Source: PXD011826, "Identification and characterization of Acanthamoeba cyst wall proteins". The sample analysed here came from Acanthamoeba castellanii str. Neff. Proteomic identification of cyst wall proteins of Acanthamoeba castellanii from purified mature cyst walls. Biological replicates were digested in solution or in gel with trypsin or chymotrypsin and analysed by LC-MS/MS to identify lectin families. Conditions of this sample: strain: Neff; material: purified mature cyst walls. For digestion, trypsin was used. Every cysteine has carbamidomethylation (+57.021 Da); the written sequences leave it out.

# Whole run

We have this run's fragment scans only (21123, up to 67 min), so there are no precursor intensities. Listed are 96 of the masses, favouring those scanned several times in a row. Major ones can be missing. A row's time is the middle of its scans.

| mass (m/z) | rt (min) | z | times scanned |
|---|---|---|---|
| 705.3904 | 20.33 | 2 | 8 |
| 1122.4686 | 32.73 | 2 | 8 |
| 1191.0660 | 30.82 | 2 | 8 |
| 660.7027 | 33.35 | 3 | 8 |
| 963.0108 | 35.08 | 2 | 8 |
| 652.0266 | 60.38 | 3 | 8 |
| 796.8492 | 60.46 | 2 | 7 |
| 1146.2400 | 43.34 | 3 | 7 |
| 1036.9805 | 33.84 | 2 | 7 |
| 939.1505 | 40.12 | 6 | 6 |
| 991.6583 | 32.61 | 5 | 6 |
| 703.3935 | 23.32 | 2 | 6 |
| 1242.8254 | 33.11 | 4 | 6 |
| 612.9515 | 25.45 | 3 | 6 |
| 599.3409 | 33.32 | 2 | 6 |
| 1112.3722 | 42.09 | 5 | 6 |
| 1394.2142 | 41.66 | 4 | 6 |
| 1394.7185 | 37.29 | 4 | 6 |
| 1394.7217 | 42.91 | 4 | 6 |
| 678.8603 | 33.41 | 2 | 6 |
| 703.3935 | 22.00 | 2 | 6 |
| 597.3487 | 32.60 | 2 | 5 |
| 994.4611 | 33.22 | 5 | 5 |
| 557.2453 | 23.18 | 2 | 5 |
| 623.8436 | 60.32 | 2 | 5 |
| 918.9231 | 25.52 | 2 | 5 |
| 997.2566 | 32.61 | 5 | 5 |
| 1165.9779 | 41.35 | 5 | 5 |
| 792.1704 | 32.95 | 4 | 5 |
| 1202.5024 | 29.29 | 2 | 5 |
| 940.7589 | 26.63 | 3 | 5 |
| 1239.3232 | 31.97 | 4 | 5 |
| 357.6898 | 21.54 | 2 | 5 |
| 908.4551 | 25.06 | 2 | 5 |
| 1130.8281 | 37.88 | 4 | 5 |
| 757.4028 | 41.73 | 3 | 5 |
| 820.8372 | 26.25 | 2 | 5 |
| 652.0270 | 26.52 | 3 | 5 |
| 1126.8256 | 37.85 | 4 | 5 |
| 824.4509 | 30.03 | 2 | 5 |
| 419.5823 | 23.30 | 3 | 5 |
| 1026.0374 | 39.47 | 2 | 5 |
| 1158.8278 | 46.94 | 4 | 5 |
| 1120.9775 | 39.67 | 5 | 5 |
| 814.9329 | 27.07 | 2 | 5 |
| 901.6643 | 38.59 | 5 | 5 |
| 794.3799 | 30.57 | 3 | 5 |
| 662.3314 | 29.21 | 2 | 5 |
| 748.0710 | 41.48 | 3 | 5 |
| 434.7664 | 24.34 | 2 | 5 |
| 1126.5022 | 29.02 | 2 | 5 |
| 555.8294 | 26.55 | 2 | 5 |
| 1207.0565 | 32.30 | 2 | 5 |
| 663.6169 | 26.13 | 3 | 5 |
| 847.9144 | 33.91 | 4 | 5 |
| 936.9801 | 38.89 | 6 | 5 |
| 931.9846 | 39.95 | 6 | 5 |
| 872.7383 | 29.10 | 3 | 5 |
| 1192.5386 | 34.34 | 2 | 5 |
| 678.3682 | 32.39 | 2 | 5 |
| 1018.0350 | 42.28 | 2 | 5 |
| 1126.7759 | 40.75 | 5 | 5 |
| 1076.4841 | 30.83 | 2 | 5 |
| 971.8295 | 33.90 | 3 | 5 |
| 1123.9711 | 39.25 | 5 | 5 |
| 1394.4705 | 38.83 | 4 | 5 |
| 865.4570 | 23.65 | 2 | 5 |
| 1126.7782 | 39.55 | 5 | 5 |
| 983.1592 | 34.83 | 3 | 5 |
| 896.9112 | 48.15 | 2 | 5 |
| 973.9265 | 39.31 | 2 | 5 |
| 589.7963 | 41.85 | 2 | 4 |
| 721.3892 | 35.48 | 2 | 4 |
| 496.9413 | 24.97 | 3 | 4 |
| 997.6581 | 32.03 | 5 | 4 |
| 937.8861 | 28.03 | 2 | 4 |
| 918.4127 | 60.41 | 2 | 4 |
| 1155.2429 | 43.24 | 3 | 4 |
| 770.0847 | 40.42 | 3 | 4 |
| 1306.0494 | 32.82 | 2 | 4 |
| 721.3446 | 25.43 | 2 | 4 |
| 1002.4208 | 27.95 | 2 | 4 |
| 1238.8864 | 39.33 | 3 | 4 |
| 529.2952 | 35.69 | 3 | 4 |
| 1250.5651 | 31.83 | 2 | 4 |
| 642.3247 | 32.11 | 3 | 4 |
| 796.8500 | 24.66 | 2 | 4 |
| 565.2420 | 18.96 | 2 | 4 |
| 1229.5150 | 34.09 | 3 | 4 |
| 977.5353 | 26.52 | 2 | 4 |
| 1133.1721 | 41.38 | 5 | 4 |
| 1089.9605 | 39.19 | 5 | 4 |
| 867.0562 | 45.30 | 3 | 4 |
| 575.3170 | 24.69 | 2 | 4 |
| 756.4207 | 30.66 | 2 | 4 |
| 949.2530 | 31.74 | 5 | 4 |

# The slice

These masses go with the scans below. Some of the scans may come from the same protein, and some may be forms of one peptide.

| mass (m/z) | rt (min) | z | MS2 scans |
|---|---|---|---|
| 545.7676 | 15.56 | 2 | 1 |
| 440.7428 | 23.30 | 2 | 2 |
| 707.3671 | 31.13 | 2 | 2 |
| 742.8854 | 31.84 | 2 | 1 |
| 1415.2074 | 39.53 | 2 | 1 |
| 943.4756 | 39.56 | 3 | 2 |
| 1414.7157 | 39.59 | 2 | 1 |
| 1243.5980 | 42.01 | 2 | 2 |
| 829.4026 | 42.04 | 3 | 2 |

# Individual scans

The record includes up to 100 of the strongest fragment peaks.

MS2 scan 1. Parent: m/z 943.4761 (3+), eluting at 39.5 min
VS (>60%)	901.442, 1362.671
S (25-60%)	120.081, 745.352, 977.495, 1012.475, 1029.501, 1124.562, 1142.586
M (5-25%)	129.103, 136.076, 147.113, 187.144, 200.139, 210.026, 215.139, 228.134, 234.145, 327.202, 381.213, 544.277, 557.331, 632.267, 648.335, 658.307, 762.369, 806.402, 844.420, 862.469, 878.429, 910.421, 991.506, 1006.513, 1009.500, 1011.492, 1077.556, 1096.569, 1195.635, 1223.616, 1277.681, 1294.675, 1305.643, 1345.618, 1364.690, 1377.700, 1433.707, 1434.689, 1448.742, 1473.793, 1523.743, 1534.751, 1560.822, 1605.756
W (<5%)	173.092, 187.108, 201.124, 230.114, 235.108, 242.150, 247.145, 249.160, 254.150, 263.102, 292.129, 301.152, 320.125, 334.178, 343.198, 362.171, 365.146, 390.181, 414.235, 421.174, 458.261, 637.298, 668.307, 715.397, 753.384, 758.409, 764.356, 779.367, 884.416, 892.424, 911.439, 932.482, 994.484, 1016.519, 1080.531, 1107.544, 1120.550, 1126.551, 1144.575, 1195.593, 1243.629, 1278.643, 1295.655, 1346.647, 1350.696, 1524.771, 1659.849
Peak assignments:
y1	147.11
y2	234.15
y3	381.21
y4	544.28
y6	745.35
y7	844.42
y8	901.44
y9	1029.50
y10	1142.59
y11	1305.64
y12	1362.67
y13	1433.71
y14	1534.75
b2	215.14
b4	458.26
b5	557.33
b7	715.40
b8	862.47
b9	977.50
b10	1124.56
b12	1294.68
y1-H2O	129.10
y8-NH3	884.42
y9-H2O	1011.49
y9-NH3	1012.48
b10-NH3	1107.54
b13-H2O	1377.70
b14-H2O	1448.74
b15-H2O^2	753.38
a2	187.14
a10	1096.57
int(AT)	173.09
int(VS)	187.11
int(VT)	201.12
int(TAG)	230.11
int(FS)	235.11
int(LQ)	242.15
int(FV)	247.15
int(FD)	263.10
int(AGY)	292.13
int(VSN)	301.15
int(GFD)	320.13
int(GYL)	334.18
int(KDV)	343.20
int(DFV)	362.17
int(SNY)	365.15
int(TGFD)	421.17
immonium F	120.08
immonium Y	136.08
Best match: TIKDVTGFDFVATAGYLQGVSNYFSK
Assignment confidence: very strong

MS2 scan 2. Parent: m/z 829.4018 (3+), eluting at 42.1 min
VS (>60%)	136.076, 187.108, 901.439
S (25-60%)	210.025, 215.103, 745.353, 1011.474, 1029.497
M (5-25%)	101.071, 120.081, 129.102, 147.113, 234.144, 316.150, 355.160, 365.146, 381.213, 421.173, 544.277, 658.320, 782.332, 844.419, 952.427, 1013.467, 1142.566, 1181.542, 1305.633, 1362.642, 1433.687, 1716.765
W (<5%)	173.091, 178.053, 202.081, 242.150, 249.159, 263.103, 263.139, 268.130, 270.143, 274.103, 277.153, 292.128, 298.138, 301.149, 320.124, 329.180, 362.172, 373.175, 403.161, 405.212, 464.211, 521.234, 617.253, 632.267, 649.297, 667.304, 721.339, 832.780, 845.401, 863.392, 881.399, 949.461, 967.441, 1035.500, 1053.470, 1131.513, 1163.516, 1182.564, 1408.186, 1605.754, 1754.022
Compared with scan 1, this peptide measures about 342.22 Da lighter. Shared peaks include scan 1's y6, y7, y8, y9, y10, y11, y12 and y13. Moved by the same mass: scan 1's b5 to 215.10 (b2 here), b7 to 373.18 (b4 here), b10 to 782.33 (b7 here).
Peak assignments:
y1	147.11
y2	234.14
y3	381.21
y4	544.28
y5	658.32
y6	745.35
y7	844.42
y8	901.44
y9	1029.50
y10	1142.57
y11	1305.63
y12	1362.64
y13	1433.69
b2	215.10
b3	316.15
b4	373.18
b7	782.33
b8	881.40
b9	952.43
b10	1053.47
b12	1181.54
y1-H2O	129.10
y9-H2O	1011.47
b3-H2O	298.14
b4-H2O	355.16
b6-H2O	617.25
b8-H2O	863.39
b12-H2O	1163.52
a2	187.11
int(AT)	173.09
int(SN)	202.08
int(LQ)	242.15
int(YL-CO)	249.16
int(FD)	263.10
int(YL)	277.15
int(AGY)	292.13
int(VSN)	301.15
int(GFD)	320.12
int(DFV)	362.17
int(SNY)	365.15
int(YLQ)	405.21
int(TGFD)	421.17
int(VSNY)	464.21
immonium Q	101.07
immonium F	120.08
immonium Y	136.08
Best match: DVTGFDFVATAGYLQGVSNYFSK
Assignment confidence: very strong

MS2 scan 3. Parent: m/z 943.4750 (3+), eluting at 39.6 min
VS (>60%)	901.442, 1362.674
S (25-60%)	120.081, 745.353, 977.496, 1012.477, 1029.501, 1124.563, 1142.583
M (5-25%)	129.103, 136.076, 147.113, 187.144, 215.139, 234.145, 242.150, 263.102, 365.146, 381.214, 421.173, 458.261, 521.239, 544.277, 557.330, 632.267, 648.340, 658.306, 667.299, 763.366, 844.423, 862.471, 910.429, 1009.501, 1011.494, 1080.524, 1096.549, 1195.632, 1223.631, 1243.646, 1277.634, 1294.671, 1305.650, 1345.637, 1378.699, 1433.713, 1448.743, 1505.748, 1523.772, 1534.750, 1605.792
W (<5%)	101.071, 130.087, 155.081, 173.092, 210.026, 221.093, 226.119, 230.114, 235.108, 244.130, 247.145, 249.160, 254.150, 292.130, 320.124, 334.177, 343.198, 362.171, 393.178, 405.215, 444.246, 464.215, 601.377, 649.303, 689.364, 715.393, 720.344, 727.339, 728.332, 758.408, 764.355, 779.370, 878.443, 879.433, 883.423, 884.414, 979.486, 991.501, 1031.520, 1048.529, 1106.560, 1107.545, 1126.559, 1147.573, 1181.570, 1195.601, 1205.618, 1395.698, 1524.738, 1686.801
The same precursor as scan 1 and at about the same time. Recurring here: scan 1's y7, y8, y9, y10, y11, y12, y13 and y14.
Peak assignments:
y1	147.11
y2	234.15
y3	381.21
y4	544.28
y6	745.35
y7	844.42
y8	901.44
y9	1029.50
y10	1142.58
y11	1305.65
y12	1362.67
y13	1433.71
y14	1534.75
y15	1605.79
b2	215.14
b4	458.26
b5	557.33
b7	715.39
b8	862.47
b9	977.50
b10	1124.56
b11	1223.63
b12	1294.67
b15	1523.77
y1-H2O	129.10
y1-NH3	130.09
y6-H2O	727.34
y6-NH3	728.33
y8-NH3	884.41
y9-H2O	1011.49
y9-NH3	1012.48
y12-NH3	1345.64
b10-H2O	1106.56
b10-NH3	1107.55
b11-H2O	1205.62
b12-NH3	1277.63
b13-NH3	1378.70
b14-H2O	1448.74
a2	187.14
a11	1195.63
int(AT-H2O)	155.08
int(AT)	173.09
int(GY)	221.09
int(TAG)	230.11
int(FS)	235.11
int(LQ)	242.15
int(KD)	244.13
int(FV)	247.15
int(FD)	263.10
int(AGY)	292.13
int(GFD)	320.12
int(GYL)	334.18
int(KDV)	343.20
int(DFV)	362.17
int(SNY)	365.15
int(TAGY)	393.18
int(YLQ)	405.22
int(TGFD)	421.17
int(KDVT)	444.25
int(VSNY)	464.22
immonium Q	101.07
immonium F	120.08
immonium Y	136.08
Best match: TIKDVTGFDFVATAGYLQGVSNYFSK
Assignment confidence: very strong

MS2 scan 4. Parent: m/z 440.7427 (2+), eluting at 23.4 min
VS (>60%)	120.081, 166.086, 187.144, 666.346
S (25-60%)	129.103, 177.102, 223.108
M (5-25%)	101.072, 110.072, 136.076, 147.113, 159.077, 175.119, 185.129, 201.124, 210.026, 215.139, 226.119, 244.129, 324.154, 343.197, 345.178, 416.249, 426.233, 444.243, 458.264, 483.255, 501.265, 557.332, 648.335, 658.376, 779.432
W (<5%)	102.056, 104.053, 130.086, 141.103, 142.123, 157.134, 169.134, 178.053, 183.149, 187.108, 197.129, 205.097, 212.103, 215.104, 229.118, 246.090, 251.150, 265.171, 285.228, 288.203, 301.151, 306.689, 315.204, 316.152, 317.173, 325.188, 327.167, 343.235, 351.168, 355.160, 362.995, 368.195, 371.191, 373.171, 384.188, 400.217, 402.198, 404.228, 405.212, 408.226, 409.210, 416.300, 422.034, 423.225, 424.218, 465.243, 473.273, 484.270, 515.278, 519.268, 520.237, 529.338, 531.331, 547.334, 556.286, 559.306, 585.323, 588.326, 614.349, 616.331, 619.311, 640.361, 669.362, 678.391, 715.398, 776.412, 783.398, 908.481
Against scan 3, this peptide measures about 1947.93 Da lighter. The peaks in common include scan 3's b2, b4, b5 and b7.
Peak assignments:
y1	166.09
y2	223.11
y3	324.15
y4	423.23
y6	666.35
y7	779.43
b2	215.14
b3	343.24
b4	458.26
b5	557.33
b6	658.38
b7	715.40
y2-H2O	205.10
y4-H2O	405.21
y5-H2O	520.24
y6-H2O	648.34
b2-H2O	197.13
b6-H2O	640.36
a2	187.14
a5	529.34
int(TG)	159.08
int(DV-CO)	187.11
int(VT)	201.12
int(DV)	215.10
int(KD)	244.13
int(DVT)	316.15
int(KDV)	343.20
int(DVTG)	373.17
int(KDVT)	444.24
immonium F	120.08
Best match: TIKDVTGF
Assignment confidence: very strong

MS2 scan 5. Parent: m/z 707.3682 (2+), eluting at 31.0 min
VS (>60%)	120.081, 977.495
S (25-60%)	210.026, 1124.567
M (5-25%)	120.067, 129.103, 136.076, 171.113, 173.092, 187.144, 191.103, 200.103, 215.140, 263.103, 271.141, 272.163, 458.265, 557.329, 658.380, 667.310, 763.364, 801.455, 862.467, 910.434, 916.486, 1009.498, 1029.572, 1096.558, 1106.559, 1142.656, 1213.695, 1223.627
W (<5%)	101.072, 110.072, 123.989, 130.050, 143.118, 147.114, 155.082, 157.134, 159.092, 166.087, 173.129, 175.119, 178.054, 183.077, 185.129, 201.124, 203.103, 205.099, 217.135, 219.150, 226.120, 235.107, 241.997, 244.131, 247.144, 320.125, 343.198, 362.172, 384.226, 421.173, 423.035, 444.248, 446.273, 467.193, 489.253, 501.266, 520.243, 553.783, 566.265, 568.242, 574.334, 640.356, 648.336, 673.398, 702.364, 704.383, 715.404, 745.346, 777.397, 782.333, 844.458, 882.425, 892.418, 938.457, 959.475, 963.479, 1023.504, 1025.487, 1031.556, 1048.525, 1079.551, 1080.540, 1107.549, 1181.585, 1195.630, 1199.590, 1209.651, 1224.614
Relative to scan 4, the neutral mass is about 533.25 Da heavier. Recurring here: that scan's b2, b4, b5, b6 and b7. Moved by the same mass: that scan's y6 to 1199.59 (y11 here).
Peak assignments:
y1	120.07
y2	191.10
y11	1199.59
b2	215.14
b4	458.27
b5	557.33
b6	658.38
b7	715.40
b8	862.47
b9	977.50
b9^2	489.25
b10	1124.57
b11	1223.63
y2-H2O	173.09
y3-H2O	272.16
y9-H2O	938.46
y11-H2O	1181.59
y12-NH3^2	648.34
b6-H2O	640.36
b8-H2O	844.46
b9-H2O	959.48
b10-H2O	1106.56
b10-NH3	1107.55
b10-H2O^2	553.78
a2	187.14
int(VA-CO)	143.12
int(VA)	171.11
int(VT-CO)	173.13
int(VT)	201.12
int(GF)	205.10
int(FV-CO)	219.15
int(FD-CO)	235.11
int(KD)	244.13
int(FV)	247.14
int(FD)	263.10
int(GFD)	320.13
int(KDV)	343.20
int(DFV)	362.17
int(TGFD)	421.17
int(KDVT)	444.25
int(GFDF)	467.19
immonium F	120.08
Best match: TIKDVTGFDFVAT
Assignment confidence: very strong

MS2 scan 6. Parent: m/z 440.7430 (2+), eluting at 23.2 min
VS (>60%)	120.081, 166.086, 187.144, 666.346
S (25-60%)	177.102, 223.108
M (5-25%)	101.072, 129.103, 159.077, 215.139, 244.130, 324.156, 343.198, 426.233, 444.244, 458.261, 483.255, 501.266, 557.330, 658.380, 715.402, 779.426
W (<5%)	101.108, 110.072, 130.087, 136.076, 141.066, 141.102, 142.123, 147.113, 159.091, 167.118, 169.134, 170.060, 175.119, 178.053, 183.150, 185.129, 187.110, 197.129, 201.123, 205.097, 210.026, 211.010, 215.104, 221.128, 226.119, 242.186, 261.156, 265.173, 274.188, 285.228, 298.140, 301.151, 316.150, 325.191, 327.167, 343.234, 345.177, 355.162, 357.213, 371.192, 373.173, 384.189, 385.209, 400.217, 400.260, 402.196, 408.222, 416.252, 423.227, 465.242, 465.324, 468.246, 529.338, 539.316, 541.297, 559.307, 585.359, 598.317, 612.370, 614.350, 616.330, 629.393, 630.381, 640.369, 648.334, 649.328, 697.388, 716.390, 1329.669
Same precursor as scan 4 and at about the same time. The peaks in common include that scan's b6, b7, y1, y2, y3, y4, y6 and y7.
Peak assignments:
y1	166.09
y2	223.11
y3	324.16
y4	423.23
y6	666.35
y7	779.43
b2	215.14
b3	343.23
b4	458.26
b5	557.33
b6	658.38
b7	715.40
y2-H2O	205.10
y6-H2O	648.33
b2-H2O	197.13
b5-H2O	539.32
b6-H2O	640.37
b7-H2O	697.39
a2	187.14
a5	529.34
a6	630.38
int(TG-H2O)	141.07
int(TG)	159.08
int(VT)	201.12
int(DV)	215.10
int(IK)	242.19
int(KD)	244.13
int(DVT-H2O)	298.14
int(DVT)	316.15
int(KDV)	343.20
int(IKD)	357.21
int(DVTG)	373.17
int(KDVT)	444.24
immonium K	101.11
immonium F	120.08
Best match: TIKDVTGF
Assignment confidence: very strong

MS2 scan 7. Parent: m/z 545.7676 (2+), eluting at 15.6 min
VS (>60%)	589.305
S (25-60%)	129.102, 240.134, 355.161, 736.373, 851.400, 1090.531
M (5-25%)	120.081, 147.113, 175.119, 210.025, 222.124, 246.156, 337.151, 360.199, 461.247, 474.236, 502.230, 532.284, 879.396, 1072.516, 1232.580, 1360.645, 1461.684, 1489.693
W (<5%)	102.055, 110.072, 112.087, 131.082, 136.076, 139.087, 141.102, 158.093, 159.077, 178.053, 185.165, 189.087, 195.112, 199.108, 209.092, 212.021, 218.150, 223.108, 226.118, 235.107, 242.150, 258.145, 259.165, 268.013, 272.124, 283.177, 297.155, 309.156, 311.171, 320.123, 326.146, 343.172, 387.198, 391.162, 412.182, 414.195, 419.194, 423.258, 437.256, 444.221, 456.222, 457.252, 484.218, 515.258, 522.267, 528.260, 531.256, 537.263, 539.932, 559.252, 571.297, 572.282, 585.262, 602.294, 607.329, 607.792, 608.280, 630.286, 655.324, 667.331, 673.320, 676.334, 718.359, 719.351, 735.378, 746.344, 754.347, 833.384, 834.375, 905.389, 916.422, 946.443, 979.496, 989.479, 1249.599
Peak assignments:
y1	175.12
y2	246.16
y3	360.20
y4	461.25
y5	532.28
y6	589.31
y7	736.37
y8	851.40
y9	979.50
b2	240.13
b3	355.16
b4	502.23
b5	559.25
b6	630.29
b9	916.42
y1-NH3	158.09
y3-NH3	343.17
y4-NH3	444.22
y5-NH3	515.26
y6-H2O	571.30
y6-NH3	572.28
y7-H2O	718.36
y7-NH3	719.35
y8-H2O	833.38
y8-NH3	834.38
b2-H2O	222.12
b2-NH3	223.11
b3-H2O	337.15
b4-H2O	484.22
a4	474.24
a5	531.26
a6	602.29
prec	1090.53
int(DFG)	320.12
int(DFGA)	391.16
immonium R-NH3	112.09
immonium F	120.08
Best match: [Gln->pyro-Glu]-QKDFGATNAR
Assignment confidence: very strong

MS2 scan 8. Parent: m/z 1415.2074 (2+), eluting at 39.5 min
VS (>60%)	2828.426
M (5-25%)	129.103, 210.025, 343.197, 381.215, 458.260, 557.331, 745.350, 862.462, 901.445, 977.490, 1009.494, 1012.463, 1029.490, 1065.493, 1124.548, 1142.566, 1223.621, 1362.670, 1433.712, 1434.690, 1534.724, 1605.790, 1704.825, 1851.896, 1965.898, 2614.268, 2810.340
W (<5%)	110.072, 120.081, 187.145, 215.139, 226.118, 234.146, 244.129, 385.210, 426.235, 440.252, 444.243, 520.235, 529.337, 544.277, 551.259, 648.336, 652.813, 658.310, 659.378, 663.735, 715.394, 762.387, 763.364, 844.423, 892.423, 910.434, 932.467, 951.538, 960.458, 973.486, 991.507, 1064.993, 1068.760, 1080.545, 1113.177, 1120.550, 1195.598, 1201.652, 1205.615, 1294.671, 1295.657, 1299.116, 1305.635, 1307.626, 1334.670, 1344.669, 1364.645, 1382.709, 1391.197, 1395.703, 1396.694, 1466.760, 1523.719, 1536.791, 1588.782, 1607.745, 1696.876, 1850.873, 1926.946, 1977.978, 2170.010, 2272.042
Peak assignments:
y2	234.15
y3	381.22
y4	544.28
y5	658.31
y6	745.35
y7	844.42
y8	901.45
y9	1029.49
y10	1142.57
y11	1305.64
y12	1362.67
y13	1433.71
y14	1534.72
y15	1605.79
y17	1851.90
y24	2614.27
y24^2	1307.63
b2	215.14
b4	458.26
b5	557.33
b7	715.39
b8	862.46
b9	977.49
b10	1124.55
b11	1223.62
b12	1294.67
b13	1395.70
b14	1466.76
b15^2	762.39
y1-H2O	129.10
y9-NH3	1012.46
y12-H2O	1344.67
y15-NH3	1588.78
y24-NH3^2	1299.12
b4-H2O	440.25
b9-NH3	960.46
b11-H2O	1205.62
a2	187.15
int(KD)	244.13
int(KDV)	343.20
int(KDVT)	444.24
immonium F	120.08
b13 M+1	1396.69
Best match: TIKDVTGFDFVATAGYLQGVSNYFSK as its M+1 isotope
Assignment confidence: very strong

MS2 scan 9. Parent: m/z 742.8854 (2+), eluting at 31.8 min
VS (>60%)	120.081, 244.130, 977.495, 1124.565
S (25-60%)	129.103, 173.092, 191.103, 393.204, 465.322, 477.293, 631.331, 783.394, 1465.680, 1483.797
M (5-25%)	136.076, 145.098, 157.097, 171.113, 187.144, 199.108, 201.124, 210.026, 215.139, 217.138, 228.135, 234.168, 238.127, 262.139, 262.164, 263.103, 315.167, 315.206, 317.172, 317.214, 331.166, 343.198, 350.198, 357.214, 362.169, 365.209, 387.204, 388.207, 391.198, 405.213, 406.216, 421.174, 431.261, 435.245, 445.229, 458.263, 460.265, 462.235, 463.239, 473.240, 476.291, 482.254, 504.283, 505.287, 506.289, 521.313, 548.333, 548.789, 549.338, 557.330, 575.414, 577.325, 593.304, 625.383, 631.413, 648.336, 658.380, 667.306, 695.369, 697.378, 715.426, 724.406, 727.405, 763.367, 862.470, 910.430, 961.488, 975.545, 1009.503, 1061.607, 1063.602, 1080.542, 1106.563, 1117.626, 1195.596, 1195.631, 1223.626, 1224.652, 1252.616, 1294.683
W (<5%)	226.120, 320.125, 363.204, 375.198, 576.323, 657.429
Compared with scan 5, this peptide measures about 71.03 Da heavier. Shared peaks include that scan's b2, b4, b5, b6, b8, b9, b10 and b11. Shifted by that mass: that scan's y1 to 191.10 (y2 here), y2 to 262.14 (y3 here).
Peak assignments:
y2	191.10
y3	262.14
b2	215.14
b4	458.26
b5	557.33
b6	658.38
b8	862.47
b9	977.50
b10	1124.57
b11	1223.63
b12	1294.68
y2-H2O	173.09
y3-H2O	244.13
y4-H2O	343.20
y9-H2O	910.43
y10-H2O	1009.50
y12-H2O	1252.62
b10-H2O	1106.56
a2	187.14
a11	1195.63
int(GFD)	320.13
int(IKD)	357.21
int(DFV)	362.17
int(VTGF)	405.21
int(TGFD)	421.17
immonium F	120.08
Best match: TIKDVTGFDFVATA
Assignment confidence: very strong

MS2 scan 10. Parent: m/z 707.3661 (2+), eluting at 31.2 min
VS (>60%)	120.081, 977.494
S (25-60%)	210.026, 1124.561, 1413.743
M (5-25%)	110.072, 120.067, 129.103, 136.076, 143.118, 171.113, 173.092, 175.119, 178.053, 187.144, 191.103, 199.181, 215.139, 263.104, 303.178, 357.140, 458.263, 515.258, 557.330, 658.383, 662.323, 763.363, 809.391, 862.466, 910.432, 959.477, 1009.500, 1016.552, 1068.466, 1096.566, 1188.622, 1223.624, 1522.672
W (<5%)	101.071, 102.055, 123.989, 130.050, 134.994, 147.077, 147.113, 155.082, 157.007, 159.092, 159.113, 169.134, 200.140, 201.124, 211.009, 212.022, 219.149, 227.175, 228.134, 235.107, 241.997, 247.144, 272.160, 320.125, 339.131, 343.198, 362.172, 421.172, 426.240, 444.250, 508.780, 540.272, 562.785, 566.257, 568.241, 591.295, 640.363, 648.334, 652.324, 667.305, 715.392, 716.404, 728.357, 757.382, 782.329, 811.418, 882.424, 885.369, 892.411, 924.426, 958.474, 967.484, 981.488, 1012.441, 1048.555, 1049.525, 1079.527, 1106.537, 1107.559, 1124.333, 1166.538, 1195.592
The same precursor as scan 5 and at about the same time. Shared peaks include that scan's b6, b7, b8, b9, b10, b11, y1 and y2.
Peak assignments:
y1	120.07
y2	191.10
b2	215.14
b4	458.26
b5	557.33
b6	658.38
b7	715.39
b8	862.47
b9	977.49
b10	1124.56
b10^2	562.79
b11	1223.62
y1-H2O	102.06
y2-H2O	173.09
y3-H2O	272.16
y11-H2O^2	591.30
y12-NH3^2	648.33
b6-H2O	640.36
b9-H2O	959.48
a2	187.14
a10	1096.57
int(VA-CO)	143.12
int(VA)	171.11
int(VT)	201.12
int(FV-CO)	219.15
int(FD-CO)	235.11
int(FV)	247.14
int(FD)	263.10
int(GFD)	320.13
int(KDV)	343.20
int(DFV)	362.17
int(TGFD)	421.17
immonium F	120.08
Best match: TIKDVTGFDFVAT
Assignment confidence: very strong

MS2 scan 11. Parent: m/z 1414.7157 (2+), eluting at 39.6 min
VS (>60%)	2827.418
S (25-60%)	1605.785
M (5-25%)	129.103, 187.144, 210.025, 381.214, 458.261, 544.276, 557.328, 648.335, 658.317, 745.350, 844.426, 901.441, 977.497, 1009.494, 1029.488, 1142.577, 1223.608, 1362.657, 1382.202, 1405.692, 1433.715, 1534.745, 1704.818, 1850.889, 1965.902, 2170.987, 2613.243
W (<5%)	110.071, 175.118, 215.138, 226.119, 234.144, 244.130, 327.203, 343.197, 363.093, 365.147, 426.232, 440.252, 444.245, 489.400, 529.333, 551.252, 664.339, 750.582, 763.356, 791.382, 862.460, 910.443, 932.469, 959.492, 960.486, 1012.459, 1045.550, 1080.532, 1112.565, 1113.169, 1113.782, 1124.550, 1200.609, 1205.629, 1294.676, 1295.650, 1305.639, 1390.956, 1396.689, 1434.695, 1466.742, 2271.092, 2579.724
The same neutral mass as scan 1, at another charge and at about the same time. Recurring here: that scan's y7, y8, y9, y10, y11, y12, y13 and y14.
Peak assignments:
y2	234.14
y3	381.21
y4	544.28
y5	658.32
y6	745.35
y7	844.43
y8	901.44
y9	1029.49
y10	1142.58
y11	1305.64
y12	1362.66
y13	1433.72
y14	1534.75
y15	1605.79
b2	215.14
b4	458.26
b5	557.33
b8	862.46
b9	977.50
b10	1124.55
b11	1223.61
b12	1294.68
b14	1466.74
y1-H2O	129.10
y9-NH3	1012.46
b4-H2O	440.25
b9-H2O	959.49
b9-NH3	960.49
b11-H2O	1205.63
a2	187.14
a5	529.33
prec-H2O^2	1405.69
int(KD)	244.13
int(KDV)	343.20
int(SNY)	365.15
int(KDVT)	444.25
Best match: TIKDVTGFDFVATAGYLQGVSNYFSK
Assignment confidence: very strong

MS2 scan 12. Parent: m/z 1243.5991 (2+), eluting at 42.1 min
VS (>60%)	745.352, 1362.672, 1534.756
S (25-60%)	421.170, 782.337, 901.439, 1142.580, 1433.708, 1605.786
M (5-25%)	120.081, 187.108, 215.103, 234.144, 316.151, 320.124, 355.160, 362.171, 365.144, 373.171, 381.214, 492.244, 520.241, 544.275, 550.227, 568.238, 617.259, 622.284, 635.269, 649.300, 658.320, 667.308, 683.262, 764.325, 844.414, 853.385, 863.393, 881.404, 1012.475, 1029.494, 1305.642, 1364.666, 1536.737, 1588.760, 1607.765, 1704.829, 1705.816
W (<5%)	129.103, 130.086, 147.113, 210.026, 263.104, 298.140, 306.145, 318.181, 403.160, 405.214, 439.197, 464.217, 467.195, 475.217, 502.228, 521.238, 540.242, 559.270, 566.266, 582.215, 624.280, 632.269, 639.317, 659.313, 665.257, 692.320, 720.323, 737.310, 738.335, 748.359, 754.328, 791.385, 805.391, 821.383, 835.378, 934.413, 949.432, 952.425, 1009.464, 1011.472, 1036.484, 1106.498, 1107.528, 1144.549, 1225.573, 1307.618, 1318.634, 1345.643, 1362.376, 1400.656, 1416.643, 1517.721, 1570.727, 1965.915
The same neutral mass as scan 2, in a different charge state and at about the same time. Recurring here: scan 2's y6, y7, y8, y9, y10, y11, y12 and y13.
Peak assignments:
y1	147.11
y2	234.14
y3	381.21
y4	544.28
y5	658.32
y6	745.35
y7	844.41
y8	901.44
y9	1029.49
y10	1142.58
y11	1305.64
y12	1362.67
y13	1433.71
y14	1534.76
y15	1605.79
b2	215.10
b3	316.15
b4	373.17
b5	520.24
b6	635.27
b7	782.34
b8	881.40
b9	952.43
y1-H2O	129.10
y1-NH3	130.09
y9-H2O	1011.47
y9-NH3	1012.48
y12-NH3	1345.64
y14-NH3	1517.72
y15-NH3	1588.76
b3-H2O	298.14
b4-H2O	355.16
b5-H2O	502.23
b6-H2O	617.26
b7-H2O	764.33
b8-H2O	863.39
b11-H2O	1106.50
a2	187.11
a5	492.24
int(FD)	263.10
int(TGF)	306.15
int(FVA)	318.18
int(GFD)	320.12
int(DFV)	362.17
int(SNY)	365.14
int(YLQ)	405.21
int(TGFD)	421.17
int(VSNY)	464.22
int(GFDF)	467.20
immonium F	120.08
Best match: DVTGFDFVATAGYLQGVSNYFSK
Assignment confidence: very strong

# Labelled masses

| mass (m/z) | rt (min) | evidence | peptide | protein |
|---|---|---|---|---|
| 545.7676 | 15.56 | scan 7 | [Gln->pyro-Glu]-QKDFGATNAR | Choice-of-anchor A domain-containing protein (L8GRM4) |
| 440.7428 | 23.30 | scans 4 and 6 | TIKDVTGF | Choice-of-anchor A domain-containing protein (L8GRM4) |
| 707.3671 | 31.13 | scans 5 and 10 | TIKDVTGFDFVAT | Choice-of-anchor A domain-containing protein (L8GRM4) |
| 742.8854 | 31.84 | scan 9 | TIKDVTGFDFVATA | Choice-of-anchor A domain-containing protein (L8GRM4) |
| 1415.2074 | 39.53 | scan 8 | TIKDVTGFDFVATAGYLQGVSNYFSK as its M+1 isotope | Choice-of-anchor A domain-containing protein (L8GRM4) |
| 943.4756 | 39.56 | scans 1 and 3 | TIKDVTGFDFVATAGYLQGVSNYFSK | Choice-of-anchor A domain-containing protein (L8GRM4) |
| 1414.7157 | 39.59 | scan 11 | TIKDVTGFDFVATAGYLQGVSNYFSK | Choice-of-anchor A domain-containing protein (L8GRM4) |
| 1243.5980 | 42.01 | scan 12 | DVTGFDFVATAGYLQGVSNYFSK | Choice-of-anchor A domain-containing protein (L8GRM4) |
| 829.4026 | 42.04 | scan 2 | DVTGFDFVATAGYLQGVSNYFSK | Choice-of-anchor A domain-containing protein (L8GRM4) |

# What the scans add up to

- Scans 1, 2, 3, 4, 5, 6, 7, 8, 9, 10, 11 and 12: 6 peptides of Choice-of-anchor A domain-containing protein (ACA1_164810, L8GRM4). These scans cover residues 377-386 and 392-417 of its 532 residues.